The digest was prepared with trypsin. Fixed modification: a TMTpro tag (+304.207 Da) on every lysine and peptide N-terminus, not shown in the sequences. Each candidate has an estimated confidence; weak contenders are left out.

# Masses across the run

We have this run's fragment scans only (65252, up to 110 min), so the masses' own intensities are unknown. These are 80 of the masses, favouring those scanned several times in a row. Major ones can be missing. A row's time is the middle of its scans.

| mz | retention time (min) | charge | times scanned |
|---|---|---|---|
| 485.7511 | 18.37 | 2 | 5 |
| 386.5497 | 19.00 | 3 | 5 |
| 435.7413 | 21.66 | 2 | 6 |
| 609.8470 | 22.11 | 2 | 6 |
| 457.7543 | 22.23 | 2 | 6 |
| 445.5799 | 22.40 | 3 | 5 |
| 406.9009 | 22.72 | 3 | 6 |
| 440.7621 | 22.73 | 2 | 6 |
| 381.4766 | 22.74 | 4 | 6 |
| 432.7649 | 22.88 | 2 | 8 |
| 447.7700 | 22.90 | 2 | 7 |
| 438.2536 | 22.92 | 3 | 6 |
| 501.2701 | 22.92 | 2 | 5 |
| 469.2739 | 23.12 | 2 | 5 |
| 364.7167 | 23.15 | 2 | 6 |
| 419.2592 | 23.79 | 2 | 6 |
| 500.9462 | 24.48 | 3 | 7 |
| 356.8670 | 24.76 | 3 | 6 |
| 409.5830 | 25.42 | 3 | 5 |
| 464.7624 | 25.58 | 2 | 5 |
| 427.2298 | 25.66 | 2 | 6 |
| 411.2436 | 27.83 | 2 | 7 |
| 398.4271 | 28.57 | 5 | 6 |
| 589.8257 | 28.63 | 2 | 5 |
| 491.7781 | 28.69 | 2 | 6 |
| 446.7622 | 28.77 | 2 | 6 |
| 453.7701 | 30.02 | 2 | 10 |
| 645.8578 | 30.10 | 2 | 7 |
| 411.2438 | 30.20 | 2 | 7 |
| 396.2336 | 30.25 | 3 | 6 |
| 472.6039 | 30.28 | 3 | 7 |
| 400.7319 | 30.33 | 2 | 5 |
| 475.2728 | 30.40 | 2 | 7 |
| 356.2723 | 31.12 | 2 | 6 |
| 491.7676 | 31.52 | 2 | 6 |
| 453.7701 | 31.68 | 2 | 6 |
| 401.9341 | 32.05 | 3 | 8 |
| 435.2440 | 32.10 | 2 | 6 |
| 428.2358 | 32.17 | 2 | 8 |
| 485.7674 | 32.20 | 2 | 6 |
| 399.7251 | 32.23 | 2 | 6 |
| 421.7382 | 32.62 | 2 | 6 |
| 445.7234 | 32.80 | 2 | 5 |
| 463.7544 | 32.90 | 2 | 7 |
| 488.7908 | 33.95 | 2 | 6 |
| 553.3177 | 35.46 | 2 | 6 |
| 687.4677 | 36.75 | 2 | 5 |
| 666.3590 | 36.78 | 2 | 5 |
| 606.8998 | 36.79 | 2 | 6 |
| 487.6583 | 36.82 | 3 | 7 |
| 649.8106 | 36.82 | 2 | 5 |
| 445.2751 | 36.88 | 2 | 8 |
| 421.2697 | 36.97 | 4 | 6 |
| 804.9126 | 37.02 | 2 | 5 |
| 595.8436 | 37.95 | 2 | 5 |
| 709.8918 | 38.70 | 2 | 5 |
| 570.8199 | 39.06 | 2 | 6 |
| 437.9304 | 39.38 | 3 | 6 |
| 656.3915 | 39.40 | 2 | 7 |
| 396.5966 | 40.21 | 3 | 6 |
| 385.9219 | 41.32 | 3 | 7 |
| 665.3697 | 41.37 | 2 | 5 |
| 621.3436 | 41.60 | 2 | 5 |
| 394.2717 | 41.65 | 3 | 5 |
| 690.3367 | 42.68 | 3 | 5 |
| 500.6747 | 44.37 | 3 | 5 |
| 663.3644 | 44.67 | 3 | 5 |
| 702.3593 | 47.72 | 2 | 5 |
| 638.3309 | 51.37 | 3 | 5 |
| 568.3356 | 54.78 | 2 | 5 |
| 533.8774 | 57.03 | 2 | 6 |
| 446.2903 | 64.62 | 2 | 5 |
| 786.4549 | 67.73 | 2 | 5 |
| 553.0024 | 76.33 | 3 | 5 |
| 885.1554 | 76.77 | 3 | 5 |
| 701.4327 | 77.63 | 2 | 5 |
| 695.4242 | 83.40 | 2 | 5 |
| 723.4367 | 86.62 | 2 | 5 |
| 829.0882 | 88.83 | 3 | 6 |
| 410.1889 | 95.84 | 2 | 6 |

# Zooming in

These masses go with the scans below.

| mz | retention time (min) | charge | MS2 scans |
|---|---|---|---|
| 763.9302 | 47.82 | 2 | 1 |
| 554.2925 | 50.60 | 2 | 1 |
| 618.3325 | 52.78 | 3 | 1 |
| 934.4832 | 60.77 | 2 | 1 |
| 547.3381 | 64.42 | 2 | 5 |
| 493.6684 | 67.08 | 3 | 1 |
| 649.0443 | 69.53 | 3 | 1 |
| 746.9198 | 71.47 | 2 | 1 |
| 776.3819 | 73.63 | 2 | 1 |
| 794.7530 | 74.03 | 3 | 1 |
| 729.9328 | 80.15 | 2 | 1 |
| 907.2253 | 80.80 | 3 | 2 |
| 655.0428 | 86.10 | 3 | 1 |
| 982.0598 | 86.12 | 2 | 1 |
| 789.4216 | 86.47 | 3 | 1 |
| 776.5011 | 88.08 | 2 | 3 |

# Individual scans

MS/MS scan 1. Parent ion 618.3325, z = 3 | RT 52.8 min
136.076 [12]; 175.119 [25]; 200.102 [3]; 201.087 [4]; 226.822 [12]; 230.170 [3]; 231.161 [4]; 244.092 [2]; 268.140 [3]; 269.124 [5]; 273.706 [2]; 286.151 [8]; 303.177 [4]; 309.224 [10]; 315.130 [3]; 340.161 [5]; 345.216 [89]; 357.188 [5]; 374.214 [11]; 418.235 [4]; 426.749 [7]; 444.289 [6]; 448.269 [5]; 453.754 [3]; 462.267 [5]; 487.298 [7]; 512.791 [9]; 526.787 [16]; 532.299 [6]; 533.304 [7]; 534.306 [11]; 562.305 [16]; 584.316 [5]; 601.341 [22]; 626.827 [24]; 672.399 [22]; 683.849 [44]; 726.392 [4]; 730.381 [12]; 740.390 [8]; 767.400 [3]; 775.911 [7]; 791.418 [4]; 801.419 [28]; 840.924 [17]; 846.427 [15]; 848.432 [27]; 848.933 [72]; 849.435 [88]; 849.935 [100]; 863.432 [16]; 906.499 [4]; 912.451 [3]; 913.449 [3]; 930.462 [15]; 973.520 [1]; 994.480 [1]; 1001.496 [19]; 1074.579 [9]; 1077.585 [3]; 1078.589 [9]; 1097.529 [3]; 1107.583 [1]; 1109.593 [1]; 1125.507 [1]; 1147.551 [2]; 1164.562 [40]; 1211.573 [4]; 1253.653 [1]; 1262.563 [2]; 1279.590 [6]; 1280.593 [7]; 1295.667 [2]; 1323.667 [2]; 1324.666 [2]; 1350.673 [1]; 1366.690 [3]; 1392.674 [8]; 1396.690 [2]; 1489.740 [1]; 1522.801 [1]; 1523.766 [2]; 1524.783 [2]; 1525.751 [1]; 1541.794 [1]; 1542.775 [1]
Best match: RIDYAEAENLAQR - 0.99
Interpreted peaks: 136.076 is imm. Y | 175.119 is y1 | 200.102 is internal AQ | 201.087 is internal AE | 231.161 is b1(2+) | 244.092 is internal EN | 286.151 is y2-NH3 | 303.177 is y2 | 315.130 is internal AEN | 345.216 is b3(2+) | 357.188 is y3-NH3 | 374.214 is y3 | 418.235 is b4-NH3(2+) | 426.749 is b4(2+) | 453.754 is b5-NH3(2+) | 462.267 is b5(2+) | 487.298 is y4 | 526.787 is b6(2+) | 562.305 is b7(2+) | 584.316 is y5-NH3 | 601.341 is y5 | 626.827 is b8(2+) | 672.399 is b3-NH3 | 683.849 is b9(2+) | 730.381 is y6 | 740.390 is b10(2+) | 767.400 is b11-NH3(2+) | 775.911 is b11(2+) | 801.419 is y7 | 906.499 is b5-NH3 | 912.451 is y8-H2O | 913.449 is y8-H2O isotope | 930.462 is y8 | 1001.496 is y9 | 1164.562 is y10 | 1262.563 is y11-NH3 | 1279.590 is y11 | 1280.593 is y11 isotope | 1366.690 is b9 | 1392.674 is y12

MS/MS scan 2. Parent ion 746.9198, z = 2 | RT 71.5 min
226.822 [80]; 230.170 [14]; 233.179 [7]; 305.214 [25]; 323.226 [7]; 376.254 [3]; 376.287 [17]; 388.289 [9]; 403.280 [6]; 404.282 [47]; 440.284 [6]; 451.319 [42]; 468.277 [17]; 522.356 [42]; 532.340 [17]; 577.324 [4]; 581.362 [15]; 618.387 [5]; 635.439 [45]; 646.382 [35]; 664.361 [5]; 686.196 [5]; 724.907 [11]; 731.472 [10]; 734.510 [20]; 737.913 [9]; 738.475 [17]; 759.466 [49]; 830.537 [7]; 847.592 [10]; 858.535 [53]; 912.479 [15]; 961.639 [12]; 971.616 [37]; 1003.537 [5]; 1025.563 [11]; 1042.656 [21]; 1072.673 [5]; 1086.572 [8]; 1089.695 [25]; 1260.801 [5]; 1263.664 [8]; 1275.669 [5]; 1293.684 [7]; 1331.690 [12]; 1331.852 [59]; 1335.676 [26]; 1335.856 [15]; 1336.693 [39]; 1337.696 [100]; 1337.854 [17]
Best match: YLFTSSTLTR - 0.90
Interpreted peaks: 305.214 is cleaved tag | 440.284 is a1 | 468.277 is b1 | 577.324 is y5 | 581.362 is b2 | 664.361 is y6 | 737.913 is precursor-H2O(2+) | 912.479 is y8 | 1003.537 is b6 | 1025.563 is y9 | 1086.572 is b7-H2O
Probable second peptide in the scan: VQNLVLAK (2+, m/z 746.99): 451.319 is y1 | 522.356 is y2 | 532.340 is b2 | 635.439 is y3 | 646.382 is b3 | 734.510 is y4 | 759.466 is b4 | 847.592 is y5 | 858.535 is b5 | 961.639 is y6 | 971.616 is b6 | 1042.656 is b7 | 1089.695 is y7

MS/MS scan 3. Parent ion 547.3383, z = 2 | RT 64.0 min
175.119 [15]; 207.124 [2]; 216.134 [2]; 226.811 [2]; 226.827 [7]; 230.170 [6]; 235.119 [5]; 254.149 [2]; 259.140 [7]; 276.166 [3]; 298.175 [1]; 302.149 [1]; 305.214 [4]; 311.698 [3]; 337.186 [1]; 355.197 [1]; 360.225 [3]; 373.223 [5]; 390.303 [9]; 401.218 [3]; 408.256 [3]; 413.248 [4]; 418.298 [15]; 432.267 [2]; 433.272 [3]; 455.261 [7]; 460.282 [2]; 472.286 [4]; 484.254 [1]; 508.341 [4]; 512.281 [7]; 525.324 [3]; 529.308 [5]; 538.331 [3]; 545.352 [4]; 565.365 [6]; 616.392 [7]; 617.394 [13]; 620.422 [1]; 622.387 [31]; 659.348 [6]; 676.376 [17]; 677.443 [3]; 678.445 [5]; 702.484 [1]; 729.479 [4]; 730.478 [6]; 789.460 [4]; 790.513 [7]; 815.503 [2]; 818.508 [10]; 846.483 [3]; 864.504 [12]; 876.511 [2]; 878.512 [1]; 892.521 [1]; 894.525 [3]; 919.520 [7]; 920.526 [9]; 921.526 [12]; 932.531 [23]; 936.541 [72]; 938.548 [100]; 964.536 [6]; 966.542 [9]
Best match: IFGPVTR - 0.98
Interpreted peaks: 175.119 is y1 | 254.149 is internal GPV | 259.140 is y2-NH3 | 276.166 is y2 | 298.175 is internal PVT | 302.149 is internal FGP | 305.214 is cleaved tag | 355.197 is internal GPVT | 390.303 is a1 | 401.218 is internal FGPV | 418.298 is b1 | 455.261 is y4-NH3 | 472.286 is y4 | 512.281 is y5-NH3 | 529.308 is y5 | 538.331 is precursor-H2O(2+) | 565.365 is b2 | 622.387 is b3 | 659.348 is y6-NH3 | 676.376 is y6 | 790.513 is a5 | 818.508 is b5
Probable second peptide in the scan: GAIALPHGLGK (3+, m/z 548.01): 433.272 is b2 | 508.341 is y2 | 617.394 is b4 | 678.445 is y4 | 730.478 is b5 | 815.503 is y5

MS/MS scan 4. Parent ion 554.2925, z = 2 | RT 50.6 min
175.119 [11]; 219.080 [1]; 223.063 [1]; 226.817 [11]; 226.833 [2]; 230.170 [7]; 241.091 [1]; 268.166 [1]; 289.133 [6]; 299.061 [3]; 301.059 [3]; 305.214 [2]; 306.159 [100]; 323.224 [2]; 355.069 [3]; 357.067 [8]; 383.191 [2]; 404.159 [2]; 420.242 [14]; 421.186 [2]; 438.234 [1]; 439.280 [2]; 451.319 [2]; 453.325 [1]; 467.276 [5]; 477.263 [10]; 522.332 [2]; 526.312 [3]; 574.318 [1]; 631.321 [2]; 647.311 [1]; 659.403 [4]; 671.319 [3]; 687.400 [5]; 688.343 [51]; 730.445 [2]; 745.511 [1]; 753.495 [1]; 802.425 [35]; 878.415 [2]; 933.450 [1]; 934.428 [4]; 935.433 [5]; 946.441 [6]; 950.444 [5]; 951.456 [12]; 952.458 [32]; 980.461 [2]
Best match: DGPLDMR - 0.99
Interpreted peaks: 175.119 is y1 | 268.166 is internal GPL | 289.133 is y2-NH3 | 305.214 is cleaved tag | 306.159 is y2 | 383.191 is internal GPLD | 404.159 is y3-NH3 | 420.242 is b1 | 421.186 is y3 | 477.263 is b2 | 574.318 is b3 | 631.321 is y5 | 659.403 is a4 | 671.319 is y6-NH3 | 687.400 is b4 | 688.343 is y6 | 802.425 is b5

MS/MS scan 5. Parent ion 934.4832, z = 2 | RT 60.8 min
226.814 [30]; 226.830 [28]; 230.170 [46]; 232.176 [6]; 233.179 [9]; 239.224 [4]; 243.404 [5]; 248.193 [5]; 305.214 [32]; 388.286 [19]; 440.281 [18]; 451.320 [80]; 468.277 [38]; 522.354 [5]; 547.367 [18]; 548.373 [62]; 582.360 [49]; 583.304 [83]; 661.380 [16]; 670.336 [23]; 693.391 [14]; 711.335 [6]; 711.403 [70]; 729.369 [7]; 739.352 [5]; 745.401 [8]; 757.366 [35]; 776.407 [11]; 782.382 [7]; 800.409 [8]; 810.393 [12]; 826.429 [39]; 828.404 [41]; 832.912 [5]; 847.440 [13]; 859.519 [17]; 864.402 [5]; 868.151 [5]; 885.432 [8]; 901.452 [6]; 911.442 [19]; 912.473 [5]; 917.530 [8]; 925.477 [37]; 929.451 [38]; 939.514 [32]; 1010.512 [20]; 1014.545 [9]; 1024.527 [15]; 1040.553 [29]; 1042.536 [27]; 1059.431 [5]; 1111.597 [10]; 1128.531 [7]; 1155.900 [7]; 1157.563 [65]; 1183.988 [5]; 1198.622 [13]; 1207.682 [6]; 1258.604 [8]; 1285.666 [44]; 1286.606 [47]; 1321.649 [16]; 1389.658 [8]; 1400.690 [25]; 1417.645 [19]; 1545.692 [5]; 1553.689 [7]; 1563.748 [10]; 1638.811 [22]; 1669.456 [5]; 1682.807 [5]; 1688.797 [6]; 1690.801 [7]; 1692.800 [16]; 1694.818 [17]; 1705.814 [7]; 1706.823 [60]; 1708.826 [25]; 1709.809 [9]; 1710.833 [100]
Best match: YDSSATLDEMK - 0.99
Interpreted peaks: 305.214 is cleaved tag | 440.281 is a1 | 451.320 is y1 | 468.277 is b1 | 582.360 is y2 | 583.304 is b2 | 670.336 is b3 | 693.391 is y3-H2O | 711.403 is y3 | 729.369 is a4 | 739.352 is b4-H2O | 757.366 is b4 | 800.409 is a5 | 810.393 is b5-H2O | 826.429 is y4 | 828.404 is b5 | 901.452 is a6 | 911.442 is b6-H2O | 925.477 is precursor-H2O(2+) | 929.451 is b6 | 939.514 is y5 | 1014.545 is a7 | 1024.527 is b7-H2O | 1040.553 is y6 | 1042.536 is b7 | 1111.597 is y7 | 1157.563 is b8 | 1198.622 is y8 | 1258.604 is a9 | 1285.666 is y9 | 1286.606 is b9 | 1389.658 is a10 | 1400.690 is y10 | 1417.645 is b10
Probable second peptide in the scan: EGGIDAYPVDPK (2+, m/z 935.02): 548.373 is y2 | 661.380 is b4 | 776.407 is b5 | 859.519 is y5 | 1010.512 is b7

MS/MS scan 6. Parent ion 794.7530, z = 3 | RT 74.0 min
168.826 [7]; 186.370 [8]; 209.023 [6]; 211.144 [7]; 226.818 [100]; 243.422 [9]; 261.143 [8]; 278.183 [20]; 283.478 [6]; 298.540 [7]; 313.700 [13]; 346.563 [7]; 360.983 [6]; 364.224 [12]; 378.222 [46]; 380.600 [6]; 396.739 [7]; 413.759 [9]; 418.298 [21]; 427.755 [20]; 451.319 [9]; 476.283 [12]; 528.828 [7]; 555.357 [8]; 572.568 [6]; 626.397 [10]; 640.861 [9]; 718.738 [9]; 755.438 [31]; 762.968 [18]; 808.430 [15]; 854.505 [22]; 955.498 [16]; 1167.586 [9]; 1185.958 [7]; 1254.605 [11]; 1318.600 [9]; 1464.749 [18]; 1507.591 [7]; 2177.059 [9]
Best match: IHAEVPLSEM[Oxidation]FGYATQLR - 0.99
Interpreted peaks: 211.144 is internal PL | 278.183 is b2(2+) | 313.700 is b3(2+) | 378.222 is b4(2+) | 418.298 is b1 | 427.755 is b5(2+) | 476.283 is b6(2+) | 555.357 is b2 | 626.397 is b3 | 640.861 is b9(2+) | 755.438 is b4 | 808.430 is y7 | 854.505 is b5 | 955.498 is y8 | 1167.586 is y10-CH4SO | 1254.605 is y11-CH4SO | 1318.600 is y11 | 1464.749 is y13-CH4SO

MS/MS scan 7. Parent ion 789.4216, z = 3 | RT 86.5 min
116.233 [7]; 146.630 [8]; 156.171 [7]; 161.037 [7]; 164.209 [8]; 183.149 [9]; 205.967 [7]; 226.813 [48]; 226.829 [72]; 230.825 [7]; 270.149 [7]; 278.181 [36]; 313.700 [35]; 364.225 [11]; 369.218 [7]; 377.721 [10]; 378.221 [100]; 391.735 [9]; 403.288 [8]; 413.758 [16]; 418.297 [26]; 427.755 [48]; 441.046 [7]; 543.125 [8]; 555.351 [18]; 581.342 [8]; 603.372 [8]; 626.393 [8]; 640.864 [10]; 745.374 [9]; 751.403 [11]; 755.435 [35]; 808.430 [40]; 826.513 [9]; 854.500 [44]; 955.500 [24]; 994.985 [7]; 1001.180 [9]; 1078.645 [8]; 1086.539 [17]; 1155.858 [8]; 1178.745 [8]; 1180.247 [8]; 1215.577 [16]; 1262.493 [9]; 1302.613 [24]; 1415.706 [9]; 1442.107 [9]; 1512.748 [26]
Against scan 6, this peptide measures about 15.99 Da lighter. Shared peaks include scan 6's b3(2+), b4, b4(2+), b5, b5(2+), b9(2+), y7 and y8. Shifted by that mass: that scan's y11 to 1302.613.
Best match: IHAEVPLSEMFGYATQLR - 0.99
Interpreted peaks: 278.181 is b2(2+) | 313.700 is b3(2+) | 369.218 is b4-H2O(2+) | 378.221 is b4(2+) | 418.297 is b1 | 427.755 is b5(2+) | 555.351 is b2 | 626.393 is b3 | 640.864 is b9(2+) | 751.403 is y6 | 755.435 is b4 | 808.430 is y7 | 826.513 is a5 | 854.500 is b5 | 955.500 is y8 | 1086.539 is y9 | 1215.577 is y10 | 1302.613 is y11 | 1415.706 is y12 | 1512.748 is y13

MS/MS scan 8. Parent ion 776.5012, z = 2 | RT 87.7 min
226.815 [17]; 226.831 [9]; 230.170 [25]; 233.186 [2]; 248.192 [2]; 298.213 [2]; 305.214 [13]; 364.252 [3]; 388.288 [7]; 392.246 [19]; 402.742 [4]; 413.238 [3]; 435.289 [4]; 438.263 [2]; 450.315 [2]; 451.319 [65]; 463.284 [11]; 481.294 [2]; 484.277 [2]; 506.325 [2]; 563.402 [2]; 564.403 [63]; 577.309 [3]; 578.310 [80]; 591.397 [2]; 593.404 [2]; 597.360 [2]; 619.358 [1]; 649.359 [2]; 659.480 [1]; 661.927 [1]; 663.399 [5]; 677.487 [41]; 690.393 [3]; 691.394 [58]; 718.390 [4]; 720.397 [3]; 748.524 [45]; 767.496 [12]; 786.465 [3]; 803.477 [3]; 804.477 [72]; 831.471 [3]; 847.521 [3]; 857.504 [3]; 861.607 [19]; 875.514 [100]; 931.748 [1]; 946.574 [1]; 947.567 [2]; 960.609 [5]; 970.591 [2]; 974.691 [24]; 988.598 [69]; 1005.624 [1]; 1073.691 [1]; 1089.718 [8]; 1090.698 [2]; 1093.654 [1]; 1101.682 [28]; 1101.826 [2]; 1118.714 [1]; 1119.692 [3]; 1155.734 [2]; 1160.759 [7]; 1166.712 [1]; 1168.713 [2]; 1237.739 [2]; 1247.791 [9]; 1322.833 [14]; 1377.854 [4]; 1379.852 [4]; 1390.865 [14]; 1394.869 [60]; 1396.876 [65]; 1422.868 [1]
Best match: SADLLAILK - 0.99
Interpreted peaks: 298.213 is internal LLA | 305.214 is cleaved tag | 364.252 is a1 | 392.246 is b1 | 413.238 is internal ADLL | 435.289 is a2 | 451.319 is y1 | 463.284 is b2 | 564.403 is y2 | 578.310 is b3 | 659.480 is y3-H2O | 663.399 is a4 | 677.487 is y3 | 691.394 is b4 | 748.524 is y4 | 767.496 is precursor-H2O(2+) | 786.465 is b5-H2O | 804.477 is b5 | 847.521 is a6 | 857.504 is b6-H2O | 861.607 is y5 | 875.514 is b6 | 960.609 is a7 | 970.591 is b7-H2O | 974.691 is y6 | 988.598 is b7 | 1073.691 is a8 | 1089.718 is y7 | 1101.682 is b8 | 1160.759 is y8

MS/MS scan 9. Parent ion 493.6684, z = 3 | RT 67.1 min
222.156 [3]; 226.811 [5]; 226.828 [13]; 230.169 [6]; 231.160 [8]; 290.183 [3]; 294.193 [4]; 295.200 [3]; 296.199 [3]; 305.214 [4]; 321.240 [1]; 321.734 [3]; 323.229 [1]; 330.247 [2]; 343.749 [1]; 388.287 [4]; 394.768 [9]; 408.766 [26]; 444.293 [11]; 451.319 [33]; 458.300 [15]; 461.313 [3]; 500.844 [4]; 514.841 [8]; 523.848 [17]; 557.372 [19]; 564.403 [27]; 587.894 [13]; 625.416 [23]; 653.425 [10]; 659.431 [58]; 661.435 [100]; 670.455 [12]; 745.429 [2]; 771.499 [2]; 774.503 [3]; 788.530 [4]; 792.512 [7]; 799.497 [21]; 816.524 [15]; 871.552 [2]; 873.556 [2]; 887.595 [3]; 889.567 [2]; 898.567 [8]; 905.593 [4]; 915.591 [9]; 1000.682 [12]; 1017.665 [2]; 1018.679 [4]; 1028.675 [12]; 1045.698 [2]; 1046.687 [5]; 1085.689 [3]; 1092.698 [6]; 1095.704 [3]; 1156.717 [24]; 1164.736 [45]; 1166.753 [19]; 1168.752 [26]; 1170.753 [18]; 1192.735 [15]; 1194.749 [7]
Best match: RLIEVLK - 0.85; else RILEVLK - 0.10
I/L variants: identical fragment masses.
Interpreted peaks under the best match: 231.160 is b1(2+) | 305.214 is cleaved tag | 408.766 is b4(2+) | 444.293 is y5-H2O(2+) | 451.319 is y1 | 458.300 is b5(2+) | 461.313 is b1 | 514.841 is b6(2+) | 557.372 is b2-NH3 | 564.403 is y2 | 670.455 is b3-NH3 | 774.503 is y4-H2O | 788.530 is a4 | 792.512 is y4 | 799.497 is b4-NH3 | 816.524 is b4 | 887.595 is a5 | 898.567 is b5-NH3 | 905.593 is y5 | 915.591 is b5 | 1000.682 is a6 | 1018.679 is y6 | 1028.675 is b6

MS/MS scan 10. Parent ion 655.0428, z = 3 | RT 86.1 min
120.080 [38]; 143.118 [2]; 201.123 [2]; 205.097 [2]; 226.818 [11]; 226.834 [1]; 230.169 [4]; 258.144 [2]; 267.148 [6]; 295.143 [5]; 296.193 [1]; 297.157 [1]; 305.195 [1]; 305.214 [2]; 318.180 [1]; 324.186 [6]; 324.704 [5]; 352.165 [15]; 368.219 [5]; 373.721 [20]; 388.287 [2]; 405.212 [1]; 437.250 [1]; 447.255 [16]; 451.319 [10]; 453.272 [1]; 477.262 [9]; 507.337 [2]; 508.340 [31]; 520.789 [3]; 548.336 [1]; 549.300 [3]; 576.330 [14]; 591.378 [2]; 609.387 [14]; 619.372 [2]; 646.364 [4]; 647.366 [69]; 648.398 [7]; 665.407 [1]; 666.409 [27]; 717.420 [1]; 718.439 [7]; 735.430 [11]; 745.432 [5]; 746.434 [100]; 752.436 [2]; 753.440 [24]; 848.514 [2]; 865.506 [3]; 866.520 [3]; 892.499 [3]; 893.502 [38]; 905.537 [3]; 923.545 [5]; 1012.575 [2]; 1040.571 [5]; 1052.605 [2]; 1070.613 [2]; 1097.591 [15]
Best match: GDVAVFFGLSGTGK - 0.99
Interpreted peaks: 120.080 is imm. F | 201.123 is internal LS | 205.097 is internal FG | 258.144 is internal GLS | 267.148 is internal FF-CO | 295.143 is internal FF | 296.193 is y3-H2O(2+) | 305.195 is y3(2+) | 305.214 is cleaved tag | 318.180 is internal AVF | 324.704 is y4-H2O(2+) | 352.165 is internal FFG | 368.219 is y5-H2O(2+) | 405.212 is internal FGLS | 451.319 is y1 | 453.272 is y7-H2O(2+) | 477.262 is b2 | 508.340 is y2 | 548.336 is a3 | 576.330 is b3 | 591.378 is y3-H2O | 609.387 is y3 | 619.372 is a4 | 647.366 is b4 | 648.398 is y4-H2O | 666.409 is y4 | 718.439 is a5 | 735.430 is y5-H2O | 746.434 is b5 | 753.440 is y5 | 848.514 is y6-H2O | 865.506 is a6 | 866.520 is y6 | 893.502 is b6 | 905.537 is y7-H2O | 923.545 is y7 | 1012.575 is a7 | 1040.571 is b7 | 1052.605 is y8-H2O | 1070.613 is y8 | 1097.591 is b8

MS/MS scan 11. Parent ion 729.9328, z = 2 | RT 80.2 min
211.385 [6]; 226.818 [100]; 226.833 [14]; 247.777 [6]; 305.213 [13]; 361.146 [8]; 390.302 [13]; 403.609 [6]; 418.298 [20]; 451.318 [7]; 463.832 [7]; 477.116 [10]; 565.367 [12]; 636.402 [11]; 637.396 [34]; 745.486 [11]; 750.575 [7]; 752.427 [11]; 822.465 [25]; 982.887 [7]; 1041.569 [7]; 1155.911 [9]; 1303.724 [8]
Best match: IFAAN[Deamidated]WK - 0.99
Interpreted peaks: 305.213 is cleaved tag | 390.302 is a1 | 418.298 is b1 | 451.318 is y1 | 565.367 is b2 | 636.402 is b3 | 637.396 is y2 | 752.427 is y3 | 822.465 is b5 | 1041.569 is y6

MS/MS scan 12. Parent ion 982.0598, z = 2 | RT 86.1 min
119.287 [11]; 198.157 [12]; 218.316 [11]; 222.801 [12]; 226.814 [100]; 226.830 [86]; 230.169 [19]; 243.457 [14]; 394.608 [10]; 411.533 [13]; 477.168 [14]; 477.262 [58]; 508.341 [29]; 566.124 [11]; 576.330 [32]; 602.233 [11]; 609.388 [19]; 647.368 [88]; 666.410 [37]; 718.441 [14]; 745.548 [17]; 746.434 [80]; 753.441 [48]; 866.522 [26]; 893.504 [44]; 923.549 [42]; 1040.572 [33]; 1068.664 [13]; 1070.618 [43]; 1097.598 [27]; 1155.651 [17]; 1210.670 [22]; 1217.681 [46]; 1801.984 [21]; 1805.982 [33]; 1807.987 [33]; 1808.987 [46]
Same neutral mass as scan 10, in a different charge state and at about the same time. Recurring here: that scan's b8, y2, y3, y4, y5, y6, y7 and y8.
Best match: GDVAVFFGLSGTGK - 0.99
Interpreted peaks: 477.262 is b2 | 508.341 is y2 | 576.330 is b3 | 609.388 is y3 | 647.368 is b4 | 666.410 is y4 | 718.441 is a5 | 746.434 is b5 | 753.441 is y5 | 866.522 is y6 | 893.504 is b6 | 923.549 is y7 | 1040.572 is b7 | 1070.618 is y8 | 1097.598 is b8 | 1210.670 is b9 | 1217.681 is y9

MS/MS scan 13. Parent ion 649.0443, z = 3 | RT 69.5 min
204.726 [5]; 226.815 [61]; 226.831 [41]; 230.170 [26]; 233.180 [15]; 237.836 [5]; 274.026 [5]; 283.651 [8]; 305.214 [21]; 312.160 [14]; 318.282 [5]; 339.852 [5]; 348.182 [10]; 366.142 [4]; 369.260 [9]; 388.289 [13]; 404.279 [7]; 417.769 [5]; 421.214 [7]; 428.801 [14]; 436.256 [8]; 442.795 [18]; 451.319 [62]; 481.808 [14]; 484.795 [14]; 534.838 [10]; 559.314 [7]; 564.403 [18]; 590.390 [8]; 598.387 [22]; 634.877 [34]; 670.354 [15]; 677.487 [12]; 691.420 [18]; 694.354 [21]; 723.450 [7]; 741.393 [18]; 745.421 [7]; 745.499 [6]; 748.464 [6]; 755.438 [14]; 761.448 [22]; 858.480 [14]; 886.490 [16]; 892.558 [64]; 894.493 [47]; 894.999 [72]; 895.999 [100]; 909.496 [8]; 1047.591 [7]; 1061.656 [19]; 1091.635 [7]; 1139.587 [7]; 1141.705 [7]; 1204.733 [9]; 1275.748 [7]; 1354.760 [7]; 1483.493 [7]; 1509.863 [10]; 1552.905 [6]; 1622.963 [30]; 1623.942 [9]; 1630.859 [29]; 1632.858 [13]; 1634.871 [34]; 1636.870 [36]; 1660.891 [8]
Best match: MSFALENQLKR - 0.90
Interpreted peaks: 305.214 is cleaved tag | 436.256 is b1 | 481.808 is y5(2+) | 590.390 is y2-NH3 | 670.354 is b3 | 741.393 is b4 | 755.438 is y10(2+) | 1091.635 is y6 | 1204.733 is y7 | 1275.748 is y8 | 1509.863 is y10

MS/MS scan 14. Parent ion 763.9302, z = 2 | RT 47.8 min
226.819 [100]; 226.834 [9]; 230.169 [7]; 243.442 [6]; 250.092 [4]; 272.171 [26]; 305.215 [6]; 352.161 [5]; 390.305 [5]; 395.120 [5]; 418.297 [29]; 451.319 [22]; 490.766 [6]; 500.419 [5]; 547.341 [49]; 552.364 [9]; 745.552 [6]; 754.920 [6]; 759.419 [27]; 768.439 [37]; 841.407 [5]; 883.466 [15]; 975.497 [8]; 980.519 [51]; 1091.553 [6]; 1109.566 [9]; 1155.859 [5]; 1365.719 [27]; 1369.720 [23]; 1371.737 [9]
Best match: LEPN[Deamidated]SETK - 0.99
Interpreted peaks: 305.215 is cleaved tag | 390.305 is a1 | 418.297 is b1 | 451.319 is y1 | 490.766 is y6(2+) | 547.341 is b2 | 552.364 is y2 | 754.920 is precursor-H2O(2+) | 759.419 is b4 | 768.439 is y4 | 883.466 is y5 | 975.497 is b6 | 980.519 is y6 | 1091.553 is y7-H2O | 1109.566 is y7

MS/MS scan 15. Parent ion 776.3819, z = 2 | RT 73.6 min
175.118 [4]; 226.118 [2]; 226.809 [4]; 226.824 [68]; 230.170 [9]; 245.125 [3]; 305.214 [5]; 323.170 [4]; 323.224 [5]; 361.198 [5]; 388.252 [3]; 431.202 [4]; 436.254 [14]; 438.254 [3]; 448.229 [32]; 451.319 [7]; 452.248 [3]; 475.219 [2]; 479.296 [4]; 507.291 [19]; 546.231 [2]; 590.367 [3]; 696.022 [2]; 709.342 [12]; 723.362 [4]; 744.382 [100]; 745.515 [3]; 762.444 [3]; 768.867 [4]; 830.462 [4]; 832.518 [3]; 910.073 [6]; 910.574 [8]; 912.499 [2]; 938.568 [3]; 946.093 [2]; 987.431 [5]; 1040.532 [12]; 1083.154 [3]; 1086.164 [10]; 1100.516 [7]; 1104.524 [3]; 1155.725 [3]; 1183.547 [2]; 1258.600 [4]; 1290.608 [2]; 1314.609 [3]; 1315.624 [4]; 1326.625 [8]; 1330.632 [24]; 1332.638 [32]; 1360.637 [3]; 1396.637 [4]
Best match: M[Oxidation]LGFGYDWSR - 0.90
Interpreted peaks: 175.118 is y1 | 245.125 is y2-NH3 | 305.214 is cleaved tag | 431.202 is y3-NH3 | 448.229 is y3 | 452.248 is b1 | 546.231 is y4-NH3 | 744.382 is precursor-CH4SO(2+) | 762.444 is b5-CH4SO | 987.431 is y8 | 1040.532 is b7-CH4SO | 1100.516 is y9 | 1104.524 is b7 | 1290.608 is b8

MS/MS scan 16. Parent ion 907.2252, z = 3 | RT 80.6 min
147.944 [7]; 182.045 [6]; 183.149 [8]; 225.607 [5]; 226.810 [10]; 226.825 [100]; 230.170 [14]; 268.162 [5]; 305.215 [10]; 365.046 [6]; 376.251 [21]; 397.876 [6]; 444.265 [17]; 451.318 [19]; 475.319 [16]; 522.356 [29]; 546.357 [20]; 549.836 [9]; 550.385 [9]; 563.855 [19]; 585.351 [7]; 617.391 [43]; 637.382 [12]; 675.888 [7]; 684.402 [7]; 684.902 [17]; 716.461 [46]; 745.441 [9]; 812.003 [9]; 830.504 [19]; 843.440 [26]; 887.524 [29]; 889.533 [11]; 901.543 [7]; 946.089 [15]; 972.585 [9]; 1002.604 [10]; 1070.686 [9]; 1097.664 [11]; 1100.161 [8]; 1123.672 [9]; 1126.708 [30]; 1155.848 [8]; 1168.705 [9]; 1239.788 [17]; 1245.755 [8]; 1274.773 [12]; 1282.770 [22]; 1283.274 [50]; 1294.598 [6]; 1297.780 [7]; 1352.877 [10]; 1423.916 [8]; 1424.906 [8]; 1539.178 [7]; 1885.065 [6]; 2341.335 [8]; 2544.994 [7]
Best match: AVAAVNGPIAQALIGKDAK - 0.50; else AVAAVNGPIAQAILGKDAK - 0.50
I/L variants: identical fragment masses.
Interpreted peaks under the best match: 305.215 is cleaved tag | 376.251 is b1 | 451.318 is y1 | 475.319 is b2 | 522.356 is y2 | 546.357 is b3 | 563.855 is y5(2+) | 617.391 is b4 | 637.382 is y3 | 716.461 is b5 | 812.003 is y10(2+) | 830.504 is b6 | 887.524 is b7 | 901.543 is precursor-NH3(3+) | 1002.604 is y14(2+) | 1097.664 is b9 | 1126.708 is y5 | 1168.705 is b10 | 1239.788 is y6 | 1352.877 is y7 | 1423.916 is y8

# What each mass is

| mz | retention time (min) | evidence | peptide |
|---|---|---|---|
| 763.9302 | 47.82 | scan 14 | LEPN[Deamidated]SETK |
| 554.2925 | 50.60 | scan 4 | DGPLDMR |
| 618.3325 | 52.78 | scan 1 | RIDYAEAENLAQR |
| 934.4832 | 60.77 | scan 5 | YDSSATLDEMK |
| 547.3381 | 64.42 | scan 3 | IFGPVTR |
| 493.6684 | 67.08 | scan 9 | RLIEVLK |
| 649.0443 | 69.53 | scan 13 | MSFALENQLKR |
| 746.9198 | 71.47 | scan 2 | YLFTSSTLTR |
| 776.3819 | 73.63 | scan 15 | M[Oxidation]LGFGYDWSR |
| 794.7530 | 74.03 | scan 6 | IHAEVPLSEM[Oxidation]FGYATQLR |
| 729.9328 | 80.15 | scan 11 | IFAAN[Deamidated]WK |
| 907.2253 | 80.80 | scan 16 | AVAAVNGPIAQALIGKDAK (I or L uncertain) |
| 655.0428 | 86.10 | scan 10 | GDVAVFFGLSGTGK |
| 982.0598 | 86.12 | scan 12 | GDVAVFFGLSGTGK |
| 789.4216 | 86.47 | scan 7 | IHAEVPLSEMFGYATQLR |
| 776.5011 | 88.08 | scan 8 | SADLLAILK |